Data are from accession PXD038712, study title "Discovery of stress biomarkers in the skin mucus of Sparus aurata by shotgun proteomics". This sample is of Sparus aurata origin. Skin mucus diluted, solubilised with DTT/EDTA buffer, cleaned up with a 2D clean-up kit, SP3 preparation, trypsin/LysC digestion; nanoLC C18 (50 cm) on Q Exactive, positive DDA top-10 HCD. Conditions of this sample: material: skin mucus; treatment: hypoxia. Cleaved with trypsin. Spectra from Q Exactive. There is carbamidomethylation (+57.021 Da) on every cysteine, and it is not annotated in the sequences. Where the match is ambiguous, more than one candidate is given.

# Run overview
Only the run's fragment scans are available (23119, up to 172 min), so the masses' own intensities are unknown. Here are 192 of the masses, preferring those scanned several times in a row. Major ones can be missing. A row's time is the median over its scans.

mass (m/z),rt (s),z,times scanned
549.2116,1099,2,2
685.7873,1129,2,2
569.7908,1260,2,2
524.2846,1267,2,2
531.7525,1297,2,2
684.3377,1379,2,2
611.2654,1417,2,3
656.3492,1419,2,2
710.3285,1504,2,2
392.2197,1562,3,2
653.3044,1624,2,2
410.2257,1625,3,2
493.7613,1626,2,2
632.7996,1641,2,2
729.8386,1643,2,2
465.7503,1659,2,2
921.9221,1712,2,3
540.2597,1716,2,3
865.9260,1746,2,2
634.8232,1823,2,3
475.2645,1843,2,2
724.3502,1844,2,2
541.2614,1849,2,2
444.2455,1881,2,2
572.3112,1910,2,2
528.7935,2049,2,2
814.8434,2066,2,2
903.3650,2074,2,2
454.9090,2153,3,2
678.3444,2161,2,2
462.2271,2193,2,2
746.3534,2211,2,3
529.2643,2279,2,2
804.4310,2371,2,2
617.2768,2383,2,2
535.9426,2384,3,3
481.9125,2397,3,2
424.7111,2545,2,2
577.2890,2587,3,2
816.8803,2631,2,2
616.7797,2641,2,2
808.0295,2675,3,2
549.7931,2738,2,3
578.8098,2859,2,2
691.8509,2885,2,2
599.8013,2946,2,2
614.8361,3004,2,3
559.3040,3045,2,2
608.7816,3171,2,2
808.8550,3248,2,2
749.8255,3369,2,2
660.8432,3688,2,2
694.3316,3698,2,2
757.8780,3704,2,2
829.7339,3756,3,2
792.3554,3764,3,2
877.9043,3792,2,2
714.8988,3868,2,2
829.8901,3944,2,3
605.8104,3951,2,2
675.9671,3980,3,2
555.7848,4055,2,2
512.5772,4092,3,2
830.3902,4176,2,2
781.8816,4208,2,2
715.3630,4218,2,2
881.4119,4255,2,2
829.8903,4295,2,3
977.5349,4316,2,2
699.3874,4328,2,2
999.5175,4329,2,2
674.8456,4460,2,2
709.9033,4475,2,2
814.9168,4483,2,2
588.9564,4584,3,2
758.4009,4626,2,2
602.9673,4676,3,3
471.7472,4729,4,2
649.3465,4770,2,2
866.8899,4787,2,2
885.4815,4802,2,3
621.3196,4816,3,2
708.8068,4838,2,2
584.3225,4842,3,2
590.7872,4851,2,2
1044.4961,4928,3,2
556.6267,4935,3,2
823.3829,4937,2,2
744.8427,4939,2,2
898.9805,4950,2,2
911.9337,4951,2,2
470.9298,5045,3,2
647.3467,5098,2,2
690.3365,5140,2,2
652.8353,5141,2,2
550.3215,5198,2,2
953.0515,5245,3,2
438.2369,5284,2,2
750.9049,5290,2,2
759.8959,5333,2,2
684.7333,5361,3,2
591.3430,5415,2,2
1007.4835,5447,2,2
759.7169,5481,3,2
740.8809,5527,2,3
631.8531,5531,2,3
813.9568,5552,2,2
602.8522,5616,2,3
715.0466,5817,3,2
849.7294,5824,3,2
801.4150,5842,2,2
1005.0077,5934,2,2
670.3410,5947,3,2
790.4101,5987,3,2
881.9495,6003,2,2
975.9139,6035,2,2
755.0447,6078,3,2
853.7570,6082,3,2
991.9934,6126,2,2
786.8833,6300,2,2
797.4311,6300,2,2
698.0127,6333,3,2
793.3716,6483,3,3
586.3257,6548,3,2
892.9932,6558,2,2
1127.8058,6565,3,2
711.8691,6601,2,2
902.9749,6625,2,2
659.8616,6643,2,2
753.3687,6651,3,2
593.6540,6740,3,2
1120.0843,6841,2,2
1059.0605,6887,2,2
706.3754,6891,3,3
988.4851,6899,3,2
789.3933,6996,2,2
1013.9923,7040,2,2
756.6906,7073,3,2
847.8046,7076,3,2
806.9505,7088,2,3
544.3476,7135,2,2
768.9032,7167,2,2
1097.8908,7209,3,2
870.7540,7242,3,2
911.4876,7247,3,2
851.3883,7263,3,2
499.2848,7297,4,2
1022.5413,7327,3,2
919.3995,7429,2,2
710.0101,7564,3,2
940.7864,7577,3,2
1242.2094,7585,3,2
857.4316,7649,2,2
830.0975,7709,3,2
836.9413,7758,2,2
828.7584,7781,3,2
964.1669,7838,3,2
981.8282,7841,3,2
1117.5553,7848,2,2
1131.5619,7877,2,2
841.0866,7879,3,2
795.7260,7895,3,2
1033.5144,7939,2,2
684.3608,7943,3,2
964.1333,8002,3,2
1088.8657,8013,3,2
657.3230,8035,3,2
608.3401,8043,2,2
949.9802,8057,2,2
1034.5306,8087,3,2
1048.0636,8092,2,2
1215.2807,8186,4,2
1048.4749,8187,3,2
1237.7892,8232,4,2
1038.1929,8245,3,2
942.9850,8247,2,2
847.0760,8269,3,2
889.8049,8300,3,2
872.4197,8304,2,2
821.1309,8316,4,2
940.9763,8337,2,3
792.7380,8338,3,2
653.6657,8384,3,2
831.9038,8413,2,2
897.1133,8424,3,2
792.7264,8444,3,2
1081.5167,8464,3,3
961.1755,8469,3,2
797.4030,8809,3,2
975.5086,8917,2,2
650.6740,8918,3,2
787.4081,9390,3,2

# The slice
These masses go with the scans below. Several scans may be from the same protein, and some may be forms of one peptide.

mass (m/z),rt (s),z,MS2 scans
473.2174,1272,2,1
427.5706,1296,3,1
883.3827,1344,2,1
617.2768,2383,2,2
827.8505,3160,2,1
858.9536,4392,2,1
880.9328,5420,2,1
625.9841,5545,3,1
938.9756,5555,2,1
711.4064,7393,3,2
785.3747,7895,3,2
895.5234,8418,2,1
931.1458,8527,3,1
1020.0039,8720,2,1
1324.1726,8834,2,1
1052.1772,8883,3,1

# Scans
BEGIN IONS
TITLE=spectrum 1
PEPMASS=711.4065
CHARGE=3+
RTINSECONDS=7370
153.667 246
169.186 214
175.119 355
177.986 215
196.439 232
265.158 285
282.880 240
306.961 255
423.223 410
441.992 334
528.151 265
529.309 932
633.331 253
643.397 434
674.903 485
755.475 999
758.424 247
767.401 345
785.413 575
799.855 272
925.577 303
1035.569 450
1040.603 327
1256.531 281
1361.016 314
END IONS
Candidate: GERELVTPPLDGIILPGVTR 0.90
Protein: Branched-chain-amino-acid aminotransferase (BCAT2, A0A671XCP9)
Interpreted peaks: y7 at 755.475; y5 at 529.309; b7 at 785.413; internal-PPLD at 423.223; y1 at 175.119; b7-H2O at 767.401; y10 at 1040.603; y9 at 925.577; y5++ at 265.158

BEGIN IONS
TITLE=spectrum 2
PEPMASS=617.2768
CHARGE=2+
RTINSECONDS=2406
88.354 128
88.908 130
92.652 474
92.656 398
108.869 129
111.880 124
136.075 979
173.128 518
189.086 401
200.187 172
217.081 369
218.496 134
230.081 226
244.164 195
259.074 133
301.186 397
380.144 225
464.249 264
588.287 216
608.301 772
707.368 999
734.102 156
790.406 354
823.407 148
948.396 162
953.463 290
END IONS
Candidate: SEYM[+15.9949]VGSYGPK 0.99
Protein: Rho GDP-dissociation inhibitor 1 (ARHGDIA, A0A671YPH1)
Interpreted peaks: y7 at 707.368; imm. Y at 136.075; y6 at 608.301; a2 at 189.086; y3 at 301.186; b2 at 217.081; y8-CH4SO at 790.406; y9-CH4SO at 953.463; y4 at 464.249; b3 at 380.144; y2 at 244.164

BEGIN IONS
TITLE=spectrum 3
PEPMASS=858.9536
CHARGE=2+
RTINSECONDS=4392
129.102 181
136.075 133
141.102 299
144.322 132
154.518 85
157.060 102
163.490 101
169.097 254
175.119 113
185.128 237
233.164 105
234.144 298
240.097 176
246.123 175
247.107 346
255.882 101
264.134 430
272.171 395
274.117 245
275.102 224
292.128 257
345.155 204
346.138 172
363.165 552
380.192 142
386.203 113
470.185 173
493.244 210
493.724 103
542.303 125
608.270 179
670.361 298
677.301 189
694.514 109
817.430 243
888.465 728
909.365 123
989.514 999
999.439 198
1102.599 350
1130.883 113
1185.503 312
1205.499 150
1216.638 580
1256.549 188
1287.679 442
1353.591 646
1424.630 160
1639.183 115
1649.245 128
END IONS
Candidate: LASSAANLTAFQQAAPR 0.99
Protein: Aspartyl aminopeptidase (DNPEP, A0A671YVA6)
Interpreted peaks: y9 at 989.514; y8 at 888.465; y11 at 1216.638; y12 at 1287.679; y2 at 272.171; y10 at 1102.599; y6 at 670.361; y7 at 817.430; b2 at 185.128; y5 at 542.303; y1 at 175.119
Probable second peptide in the scan: QYAPAGEDYLDCVSK (2+, m/z 858.38): y2 at 234.144; b2 at 292.128; b3 at 363.165; y4 at 493.244; y5 at 608.270; y8 at 999.439; y10 at 1185.503; y11 at 1256.549; y12 at 1353.591; y13 at 1424.630

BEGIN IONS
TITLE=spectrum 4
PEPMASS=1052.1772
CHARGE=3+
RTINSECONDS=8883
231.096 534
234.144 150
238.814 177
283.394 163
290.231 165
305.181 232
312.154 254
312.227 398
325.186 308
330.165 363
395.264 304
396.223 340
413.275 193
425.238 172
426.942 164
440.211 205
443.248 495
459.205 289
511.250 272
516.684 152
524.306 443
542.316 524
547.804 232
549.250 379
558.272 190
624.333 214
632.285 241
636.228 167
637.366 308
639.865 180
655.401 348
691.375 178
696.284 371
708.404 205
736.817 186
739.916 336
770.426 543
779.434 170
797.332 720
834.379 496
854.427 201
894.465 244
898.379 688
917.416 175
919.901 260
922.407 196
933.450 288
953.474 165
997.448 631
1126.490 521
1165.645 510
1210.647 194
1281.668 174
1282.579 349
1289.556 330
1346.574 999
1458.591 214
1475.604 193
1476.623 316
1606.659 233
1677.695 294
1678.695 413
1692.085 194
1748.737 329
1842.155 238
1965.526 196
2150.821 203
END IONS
Candidate: VIVTEIDPINALQAAMEGYEVTTM[+15.9949]DEASK 0.99
Protein: adenosylhomocysteinase (AHCY, A0A671UQ44)
Interpreted peaks: y12 at 1346.574; y7 at 797.332; y8 at 898.379; y9 at 997.448; b7 at 770.426; internal-TE at 231.096; b5 at 542.316; y10 at 1126.490; b11 at 1165.645; y8-CH4SO at 834.379; internal-IVTE at 443.248; b5-H2O at 524.306; y15 iso1 at 1678.695; b3 at 312.227; y5 at 549.250; y6 at 696.284; internal-VTE at 330.165; y12-CH4SO at 1282.579; b6 at 655.401; internal-PINA at 396.223; y11 at 1289.556; y16 at 1748.737; internal-PIN at 325.186; internal-PINALQ at 637.366; b4-H2O at 395.264; y15 at 1677.695; internal-TEID at 459.205; y9-CH4SO at 933.450; internal-VTE-H2O at 312.154; y6-CH4SO at 632.285; y14 at 1606.659; y3 at 305.181; y13-NH3 at 1458.591; internal-DPIN at 440.211; b4 at 413.275; y13 at 1475.604; y2 at 234.144

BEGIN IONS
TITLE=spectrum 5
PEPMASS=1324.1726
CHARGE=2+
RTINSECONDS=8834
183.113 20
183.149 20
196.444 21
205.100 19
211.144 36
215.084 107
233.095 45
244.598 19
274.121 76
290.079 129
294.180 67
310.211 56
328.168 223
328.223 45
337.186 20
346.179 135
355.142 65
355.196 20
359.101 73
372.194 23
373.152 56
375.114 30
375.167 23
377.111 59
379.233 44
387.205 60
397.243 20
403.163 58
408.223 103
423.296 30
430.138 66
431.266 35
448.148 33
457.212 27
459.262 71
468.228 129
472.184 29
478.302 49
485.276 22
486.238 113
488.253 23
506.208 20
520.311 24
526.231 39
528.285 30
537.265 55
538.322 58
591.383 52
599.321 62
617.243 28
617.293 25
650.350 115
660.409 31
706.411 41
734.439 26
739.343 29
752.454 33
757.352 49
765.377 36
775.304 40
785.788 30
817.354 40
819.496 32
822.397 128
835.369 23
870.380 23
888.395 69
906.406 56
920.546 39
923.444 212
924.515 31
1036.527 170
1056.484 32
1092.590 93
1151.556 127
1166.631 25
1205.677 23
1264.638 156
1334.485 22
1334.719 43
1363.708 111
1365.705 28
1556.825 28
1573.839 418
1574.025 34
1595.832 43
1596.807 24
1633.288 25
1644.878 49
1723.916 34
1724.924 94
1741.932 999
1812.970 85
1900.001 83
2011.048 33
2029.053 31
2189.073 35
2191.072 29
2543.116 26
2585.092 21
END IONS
Candidate: MTLLCESAPAPLVLDLTGDLENFK 0.99
Protein: Rho GDP-dissociation inhibitor 1 (ARHGDIA, A0A671YPH1)
Interpreted peaks: y16 at 1741.932; y14 at 1573.839; b3-H2O at 328.168; y8 at 923.444; y9 at 1036.527; y11 at 1264.638; b3 at 346.179; internal-CE at 290.079; y7 at 822.397; y10 at 1151.556; y5 at 650.350; y12 at 1363.708; b2-H2O at 215.084; y3 at 408.223; y17 at 1812.970; y18 at 1900.001; internal-LC at 274.121; internal-CES-H2O at 359.101; b4 at 459.262; b8-H2O at 888.395; y2 at 294.180; internal-LLC at 387.205; internal-CES at 377.111; internal-PLVLD at 538.322; internal-LCE at 403.163; internal-PLV at 310.211; b8 at 906.406; y4 at 537.265; internal-PAPLVL at 591.383; internal-PAPLV at 478.302; y15 at 1644.878; b2 at 233.095; internal-TLL at 328.223; internal-PAPL at 379.233; b7-H2O at 817.354; internal-PL at 211.144; y6 at 765.377; a4 at 431.266; y20 at 2189.073; y16-H2O at 1723.916; y19-H2O at 2011.048; internal-CESA at 448.148; b10-H2O at 1056.484; y19 at 2029.053; internal-PLVL at 423.296; y14-NH3 at 1556.825; internal-TLLC at 488.253; b7 at 835.369; internal-PL-CO at 183.149; internal-APAP at 337.186; a2 at 205.100

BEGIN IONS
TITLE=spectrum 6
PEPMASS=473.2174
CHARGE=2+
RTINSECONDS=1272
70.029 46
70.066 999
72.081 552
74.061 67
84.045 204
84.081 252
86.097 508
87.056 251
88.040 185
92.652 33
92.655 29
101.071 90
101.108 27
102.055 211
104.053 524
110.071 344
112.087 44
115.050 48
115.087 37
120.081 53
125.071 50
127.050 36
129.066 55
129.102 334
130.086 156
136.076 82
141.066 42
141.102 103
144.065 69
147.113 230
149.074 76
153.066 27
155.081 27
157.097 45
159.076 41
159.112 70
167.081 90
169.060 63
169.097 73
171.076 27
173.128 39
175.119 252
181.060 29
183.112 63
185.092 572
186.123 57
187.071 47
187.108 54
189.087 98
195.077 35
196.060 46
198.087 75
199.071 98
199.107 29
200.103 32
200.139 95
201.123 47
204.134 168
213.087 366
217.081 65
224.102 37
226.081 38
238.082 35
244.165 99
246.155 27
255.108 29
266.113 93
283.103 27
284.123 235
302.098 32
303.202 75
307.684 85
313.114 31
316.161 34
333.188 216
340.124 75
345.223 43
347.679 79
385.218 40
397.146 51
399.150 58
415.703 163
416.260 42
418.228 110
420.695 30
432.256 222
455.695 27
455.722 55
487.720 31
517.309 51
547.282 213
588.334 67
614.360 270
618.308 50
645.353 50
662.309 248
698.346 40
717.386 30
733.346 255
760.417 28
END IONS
Candidate: DPADDVSAR 0.99
Protein: Protein-glutamine gamma-glutamyltransferase 2 (A0A671URP0)
Interpreted peaks: imm. P at 70.066; a2 at 185.092; imm. V at 72.081; b2 at 213.087; y7 at 733.346; y1 at 175.119; y6 at 662.309; b3 at 284.123; y4 at 432.256; y3 at 333.188; y5 at 547.282; a1 at 88.040; y8++ at 415.703; b3-H2O at 266.113; b4 at 399.150; imm. R-NH3 at 112.087; b2-H2O at 195.077; y3-NH3 at 316.161; internal-ADD at 302.098; y2 at 246.155

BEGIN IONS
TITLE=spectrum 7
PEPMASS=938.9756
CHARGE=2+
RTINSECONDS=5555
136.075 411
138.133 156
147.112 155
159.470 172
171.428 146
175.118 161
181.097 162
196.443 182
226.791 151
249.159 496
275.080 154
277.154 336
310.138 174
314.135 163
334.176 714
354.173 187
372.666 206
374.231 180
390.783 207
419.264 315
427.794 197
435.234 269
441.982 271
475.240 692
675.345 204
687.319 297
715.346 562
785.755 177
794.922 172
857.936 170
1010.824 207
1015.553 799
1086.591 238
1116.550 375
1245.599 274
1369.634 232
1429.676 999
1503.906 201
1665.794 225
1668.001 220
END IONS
Candidate: YLGLPSEGPFKPDHYR with an M+1 precursor 0.99
Protein: adenosylhomocysteinase (AHCY, A0A671UQ44)
Interpreted peaks: y12 at 1429.676; b3 at 334.176; y3 at 475.240; y12++ at 715.346; a2 at 249.159; imm. Y at 136.075; y9 at 1116.550; b2 at 277.154; y5 at 687.319; y10 at 1245.599; internal-PSE at 314.135; y1 at 175.118

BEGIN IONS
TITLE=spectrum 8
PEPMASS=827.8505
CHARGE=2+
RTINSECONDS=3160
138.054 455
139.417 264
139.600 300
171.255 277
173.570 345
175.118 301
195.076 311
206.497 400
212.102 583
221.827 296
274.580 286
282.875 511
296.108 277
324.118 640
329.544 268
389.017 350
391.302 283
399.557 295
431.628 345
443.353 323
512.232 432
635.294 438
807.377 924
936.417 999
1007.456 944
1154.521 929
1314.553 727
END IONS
Candidate: TEEEVMEICETER 0.55; alternatively something unlisted 0.45
Protein: Zgc:77151 (zgc:77151, A0A671VAQ3), if the peptide is right
Interpreted peaks: y7 at 936.417; y6 at 807.377; y1 at 175.118

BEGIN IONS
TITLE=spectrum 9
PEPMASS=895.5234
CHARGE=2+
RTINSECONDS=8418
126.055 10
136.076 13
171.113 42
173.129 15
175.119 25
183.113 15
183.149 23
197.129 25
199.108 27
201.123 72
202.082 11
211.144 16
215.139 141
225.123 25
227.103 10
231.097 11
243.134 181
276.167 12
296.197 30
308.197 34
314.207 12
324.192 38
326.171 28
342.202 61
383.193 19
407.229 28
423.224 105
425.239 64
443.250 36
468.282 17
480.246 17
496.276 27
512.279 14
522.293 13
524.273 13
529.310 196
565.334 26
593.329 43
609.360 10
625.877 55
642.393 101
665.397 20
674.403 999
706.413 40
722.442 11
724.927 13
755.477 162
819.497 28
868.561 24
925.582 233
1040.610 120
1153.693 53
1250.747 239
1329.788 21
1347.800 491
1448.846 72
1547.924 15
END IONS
Compared with scan 1, the neutral mass is about 342.17 Da lighter. The peaks in common include scan 1's y1, y5, y7, y9 and y10. Shifted by that mass: that scan's b7 to 443.250 (b4 here).
Candidate: ELVTPPLDGIILPGVTR 0.99
Protein: Branched-chain-amino-acid aminotransferase (BCAT2, A0A671XCP9)
Interpreted peaks: y13++ at 674.403; y13 at 1347.800; y12 at 1250.747; y9 at 925.582; y5 at 529.310; b2 at 243.134; y7 at 755.477; a2 at 215.139; y10 at 1040.610; internal-PPLD at 423.224; y6 at 642.393; y14 at 1448.846; internal-VT at 201.123; b4-H2O at 425.239; b3 at 342.202; y12++ at 625.877; y11 at 1153.693; internal-PPLDGI at 593.329; internal-GI at 171.113; b3-H2O at 324.192; b4 at 443.250; internal-PPL at 308.197; internal-PLD at 326.171; internal-PLDGI at 496.276; internal-TP at 199.108; y1 at 175.119; b2-H2O at 225.123; y8 at 868.561; internal-PL-CO at 183.149; y13-H2O at 1329.788; y13-H2O++ at 665.397; internal-PLDG at 383.193; internal-PPLDG at 480.246; internal-PL at 211.144; internal-VT-H2O at 183.113; internal-VT-CO at 173.129; y15 at 1547.924; y5-NH3 at 512.279; y14++ at 724.927; b5-H2O at 522.293; y2 at 276.167; a3 at 314.207; internal-PLDGII at 609.360

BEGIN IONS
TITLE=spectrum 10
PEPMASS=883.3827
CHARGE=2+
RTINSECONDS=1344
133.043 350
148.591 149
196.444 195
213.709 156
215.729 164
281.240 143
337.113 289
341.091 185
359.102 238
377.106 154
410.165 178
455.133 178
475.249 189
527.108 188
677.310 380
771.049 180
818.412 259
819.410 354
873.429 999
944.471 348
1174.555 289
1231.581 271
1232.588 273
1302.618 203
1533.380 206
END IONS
Candidate: ESCSAGTEAPVSDGAAEK 0.90
Protein: Zinc finger protein 687a (ZNF687, A0A671X2G0)
Interpreted peaks: y9 at 873.429; y7 at 677.310; imm. C(cam) at 133.043; y10 at 944.471; y12 at 1174.555; y13 iso1 at 1232.588; y13 at 1231.581; b3-H2O at 359.102; y14 at 1302.618; y5 at 475.249; b3 at 377.106

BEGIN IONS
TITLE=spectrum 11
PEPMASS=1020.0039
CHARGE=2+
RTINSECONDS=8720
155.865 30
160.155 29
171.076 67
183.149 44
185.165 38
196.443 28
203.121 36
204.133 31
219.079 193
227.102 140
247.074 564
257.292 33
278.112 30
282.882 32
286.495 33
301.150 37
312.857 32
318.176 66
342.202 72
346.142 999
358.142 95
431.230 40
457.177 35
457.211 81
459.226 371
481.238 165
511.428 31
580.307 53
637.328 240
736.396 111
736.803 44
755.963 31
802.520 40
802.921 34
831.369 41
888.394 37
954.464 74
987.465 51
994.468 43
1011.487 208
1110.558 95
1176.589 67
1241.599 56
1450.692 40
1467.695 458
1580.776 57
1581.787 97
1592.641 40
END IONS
Candidate: DMVILPEMVGSMVGVYNGK 0.99
Protein: 40S ribosomal protein S15 (RPS15, A0A671UJX3)
Interpreted peaks: b3 at 346.142; b2 at 247.074; y14 at 1467.695; b4 at 459.226; y6 at 637.328; y10 at 1011.487; a2 at 219.079; y4 at 481.238; internal-PE at 227.102; y7 at 736.396; y15 iso1 at 1581.787; y11 at 1110.558; internal-PEM at 358.142; internal-PEMV at 457.211; y9 at 954.464; y3 at 318.176; y15 at 1580.776; y12 at 1241.599; y5 at 580.307; y10-NH3 at 994.468; a4 at 431.230; y3-NH3 at 301.150; y2 at 204.133; internal-YN at 278.112

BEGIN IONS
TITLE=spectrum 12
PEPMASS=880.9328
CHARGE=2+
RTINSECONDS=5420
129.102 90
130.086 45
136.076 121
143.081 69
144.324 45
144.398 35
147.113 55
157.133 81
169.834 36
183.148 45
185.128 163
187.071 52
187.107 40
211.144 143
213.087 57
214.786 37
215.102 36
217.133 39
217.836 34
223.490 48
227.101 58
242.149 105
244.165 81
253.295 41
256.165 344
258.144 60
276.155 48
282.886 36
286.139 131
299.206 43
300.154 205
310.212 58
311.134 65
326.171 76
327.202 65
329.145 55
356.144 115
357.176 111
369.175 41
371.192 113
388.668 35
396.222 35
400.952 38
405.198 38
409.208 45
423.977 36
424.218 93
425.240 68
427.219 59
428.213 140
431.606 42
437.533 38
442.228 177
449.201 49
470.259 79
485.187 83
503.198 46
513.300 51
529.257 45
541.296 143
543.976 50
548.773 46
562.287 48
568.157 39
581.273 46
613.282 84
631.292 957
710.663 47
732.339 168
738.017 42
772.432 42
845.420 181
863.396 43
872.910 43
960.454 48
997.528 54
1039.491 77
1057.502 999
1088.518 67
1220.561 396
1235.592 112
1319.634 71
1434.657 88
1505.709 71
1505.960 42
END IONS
Candidate: AALADVYPDLTPEEEK 0.99
Protein: 5'-3' exoribonuclease (XRN2, A0A671WZZ8)
Interpreted peaks: y9 at 1057.502; y5 at 631.292; y10 at 1220.561; b3 at 256.165; internal-LAD at 300.154; y7 at 845.420; b5 at 442.228; y6 at 732.339; internal-AL at 185.128; b6 at 541.296; internal-ADV at 286.139; imm. Y at 136.076; internal-PEE at 356.144; internal-ALAD at 371.192; b5-H2O at 424.218; y1-H2O at 129.102; y12 at 1434.657; y5-H2O at 613.282; internal-PEEE at 485.187; internal-AL-CO at 157.133; y9-H2O at 1039.491; internal-PDL at 326.171; y13 at 1505.709; y11 at 1319.634; b2 at 143.081; b4 at 327.202; y2-H2O at 258.144; internal-PDLT at 427.219; internal-PE at 227.101; internal-PD at 213.087; y1 at 147.113; internal-AD at 187.071; a6 at 513.300; internal-ADVY at 449.201; y8 at 960.454; y2 at 276.155; y9++ at 529.257; y1-NH3 at 130.086; a4 at 299.206; internal-DV-CO at 187.107; y3 at 405.198; internal-DV at 215.102

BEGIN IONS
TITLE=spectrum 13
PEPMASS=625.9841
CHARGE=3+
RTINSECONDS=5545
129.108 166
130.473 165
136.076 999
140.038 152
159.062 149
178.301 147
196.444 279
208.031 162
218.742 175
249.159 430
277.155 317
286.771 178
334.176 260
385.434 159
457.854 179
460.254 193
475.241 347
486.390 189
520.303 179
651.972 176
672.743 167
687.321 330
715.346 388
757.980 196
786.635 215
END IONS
Candidate: YLGLPSEGPFKPDHYR 0.90
Protein: adenosylhomocysteinase (AHCY, A0A671UQ44)
Interpreted peaks: imm. Y at 136.076; a2 at 249.159; y12++ at 715.346; y3 at 475.241; y5 at 687.321; b2 at 277.155; b3 at 334.176

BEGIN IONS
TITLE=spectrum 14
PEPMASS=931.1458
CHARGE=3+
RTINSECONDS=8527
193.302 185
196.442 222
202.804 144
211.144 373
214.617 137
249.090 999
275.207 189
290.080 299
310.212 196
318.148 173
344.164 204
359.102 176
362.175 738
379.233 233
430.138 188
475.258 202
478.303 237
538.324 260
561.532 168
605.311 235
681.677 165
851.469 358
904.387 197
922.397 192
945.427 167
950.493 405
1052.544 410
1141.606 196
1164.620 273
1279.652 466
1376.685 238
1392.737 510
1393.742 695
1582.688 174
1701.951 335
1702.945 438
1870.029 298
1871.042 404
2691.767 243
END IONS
Candidate: M[+15.9949]TLLCESAPAPLVLDLTGDLENFKK 0.90
Protein: Rho GDP-dissociation inhibitor 1 (ARHGDIA, A0A671YPH1)
Interpreted peaks: b2 at 249.090; b3 at 362.175; y12 iso1 at 1393.742; y12 at 1392.737; y11 at 1279.652; y15 iso1 at 1702.945; y8 at 950.493; y17 iso1 at 1871.042; internal-PL at 211.144; y15++ at 851.469; y15 at 1701.951; internal-CE at 290.080; y17 at 1870.029; y10 at 1164.620; internal-PLVLD at 538.324; internal-PAPLV at 478.303; internal-PAPL at 379.233; b3-H2O at 344.164; b4 at 475.258; b8-H2O at 904.387; internal-PLV at 310.212; b8 at 922.397; y2 at 275.207

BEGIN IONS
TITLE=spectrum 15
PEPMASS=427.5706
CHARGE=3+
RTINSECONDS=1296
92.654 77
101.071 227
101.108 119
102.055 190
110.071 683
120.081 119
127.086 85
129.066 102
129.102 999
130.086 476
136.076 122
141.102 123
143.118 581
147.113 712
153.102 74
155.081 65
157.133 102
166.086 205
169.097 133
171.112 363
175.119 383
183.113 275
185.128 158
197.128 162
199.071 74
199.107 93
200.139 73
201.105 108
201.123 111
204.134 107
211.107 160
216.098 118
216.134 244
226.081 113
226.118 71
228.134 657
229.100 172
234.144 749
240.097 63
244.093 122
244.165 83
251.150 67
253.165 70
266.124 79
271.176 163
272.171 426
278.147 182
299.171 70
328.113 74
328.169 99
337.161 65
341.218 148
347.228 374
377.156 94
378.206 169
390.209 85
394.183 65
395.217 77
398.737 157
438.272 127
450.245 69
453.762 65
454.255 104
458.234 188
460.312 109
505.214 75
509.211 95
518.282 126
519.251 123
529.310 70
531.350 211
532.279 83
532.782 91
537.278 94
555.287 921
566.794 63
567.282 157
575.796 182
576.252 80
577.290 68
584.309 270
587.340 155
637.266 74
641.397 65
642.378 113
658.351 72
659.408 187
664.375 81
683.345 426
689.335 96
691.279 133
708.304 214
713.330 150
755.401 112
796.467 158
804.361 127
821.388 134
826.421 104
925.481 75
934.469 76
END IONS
Candidate: LNEQHQAILSK 0.99
Protein: Small ArfGAP 1 (SMAP1, A0A671TWZ4)
Interpreted peaks: y1-H2O at 129.102; y2 at 234.144; y1 at 147.113; imm. H at 110.071; b2 at 228.134; y1-NH3 at 130.086; y3 at 347.228; y10++ at 584.309; y2-H2O at 216.134; imm. Q at 101.071; y5 at 531.350; imm. E at 102.055; y6 at 659.408; y10-NH3++ at 575.796; b2-NH3 at 211.107; y7 at 796.467; y7++ at 398.737; b7 at 821.388; b7-NH3 at 804.361; y9-H2O++ at 518.282; imm. K at 101.108; y6-NH3 at 642.378; y4 at 460.312; y8-NH3++ at 454.255; internal-NEQH at 509.211; b8 at 934.469; a2 at 200.139; internal-HQAI at 450.245; internal-HQA at 337.161; y8-H2O++ at 453.762; internal-QHQ at 394.183; y6-H2O at 641.397

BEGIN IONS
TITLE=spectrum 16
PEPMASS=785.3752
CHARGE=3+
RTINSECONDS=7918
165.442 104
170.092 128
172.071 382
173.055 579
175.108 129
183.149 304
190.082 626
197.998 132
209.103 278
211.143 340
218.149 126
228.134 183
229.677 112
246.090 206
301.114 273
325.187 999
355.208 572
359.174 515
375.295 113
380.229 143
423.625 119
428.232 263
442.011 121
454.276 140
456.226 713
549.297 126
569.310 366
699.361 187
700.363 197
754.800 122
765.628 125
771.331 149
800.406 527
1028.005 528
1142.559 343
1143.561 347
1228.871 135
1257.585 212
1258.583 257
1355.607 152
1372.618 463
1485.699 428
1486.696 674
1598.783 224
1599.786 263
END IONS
Candidate: DGQPLNMILDDGGDLTNMVHAK 0.99
Protein: adenosylhomocysteinase (AHCY, A0A671UQ44)
Interpreted peaks: internal-PLN at 325.187; internal-PLNM at 456.226; y14 iso1 at 1486.696; b2 at 173.055; y3 at 355.208; y7 at 800.406; internal-LNM at 359.174; y13 at 1372.618; y14 at 1485.699; internal-PLNMI at 569.310; y11 iso1 at 1143.561; y11 at 1142.559; b3 at 301.114; y15 iso1 at 1599.786; y12 iso1 at 1258.583; y15 at 1598.783; y12 at 1257.585; y6 at 699.361; y4 at 454.276; y2 at 218.149

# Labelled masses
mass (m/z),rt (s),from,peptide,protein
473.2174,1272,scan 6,DPADDVSAR,Protein-glutamine gamma-glutamyltransferase 2 (A0A671URP0)
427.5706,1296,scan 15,LNEQHQAILSK,SMAP1
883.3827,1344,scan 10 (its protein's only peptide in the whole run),ESCSAGTEAPVSDGAAEK,ZNF687 (rests on one peptide)
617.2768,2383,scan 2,SEYM[+15.9949]VGSYGPK,ARHGDIA
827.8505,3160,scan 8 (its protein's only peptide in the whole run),TEEEVMEICETER (uncertain),"Zgc:77151 (A0A671VAQ3), if the peptide is right (rests on one peptide)"
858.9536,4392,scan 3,LASSAANLTAFQQAAPR,DNPEP
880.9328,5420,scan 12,AALADVYPDLTPEEEK,XRN2
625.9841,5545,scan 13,YLGLPSEGPFKPDHYR,AHCY
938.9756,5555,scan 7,YLGLPSEGPFKPDHYR with an M+1 precursor,AHCY
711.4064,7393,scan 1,GERELVTPPLDGIILPGVTR,BCAT2
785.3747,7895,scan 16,DGQPLNMILDDGGDLTNMVHAK,AHCY
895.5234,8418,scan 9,ELVTPPLDGIILPGVTR,BCAT2
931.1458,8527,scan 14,M[+15.9949]TLLCESAPAPLVLDLTGDLENFKK,ARHGDIA
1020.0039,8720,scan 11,DMVILPEMVGSMVGVYNGK,RPS15
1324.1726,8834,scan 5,MTLLCESAPAPLVLDLTGDLENFK,ARHGDIA
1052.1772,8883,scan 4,VIVTEIDPINALQAAMEGYEVTTM[+15.9949]DEASK,AHCY

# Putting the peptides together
- Scans 1 and 9: 2 peptides of Branched-chain-amino-acid aminotransferase (BCAT2, A0A671XCP9). These scans cover residues 276-295 of its 390 residues.
- Scans 2, 5 and 14: 3 peptides of Rho GDP-dissociation inhibitor 1 (ARHGDIA, A0A671YPH1). These scans cover residues 75-99 and 142-152 of its 204 residues.
- Scans 4, 7, 13 and 16: 3 peptides of adenosylhomocysteinase (AHCY, A0A671UQ44). These scans cover residues 122-143, 240-268 and 417-432 of its 433 residues.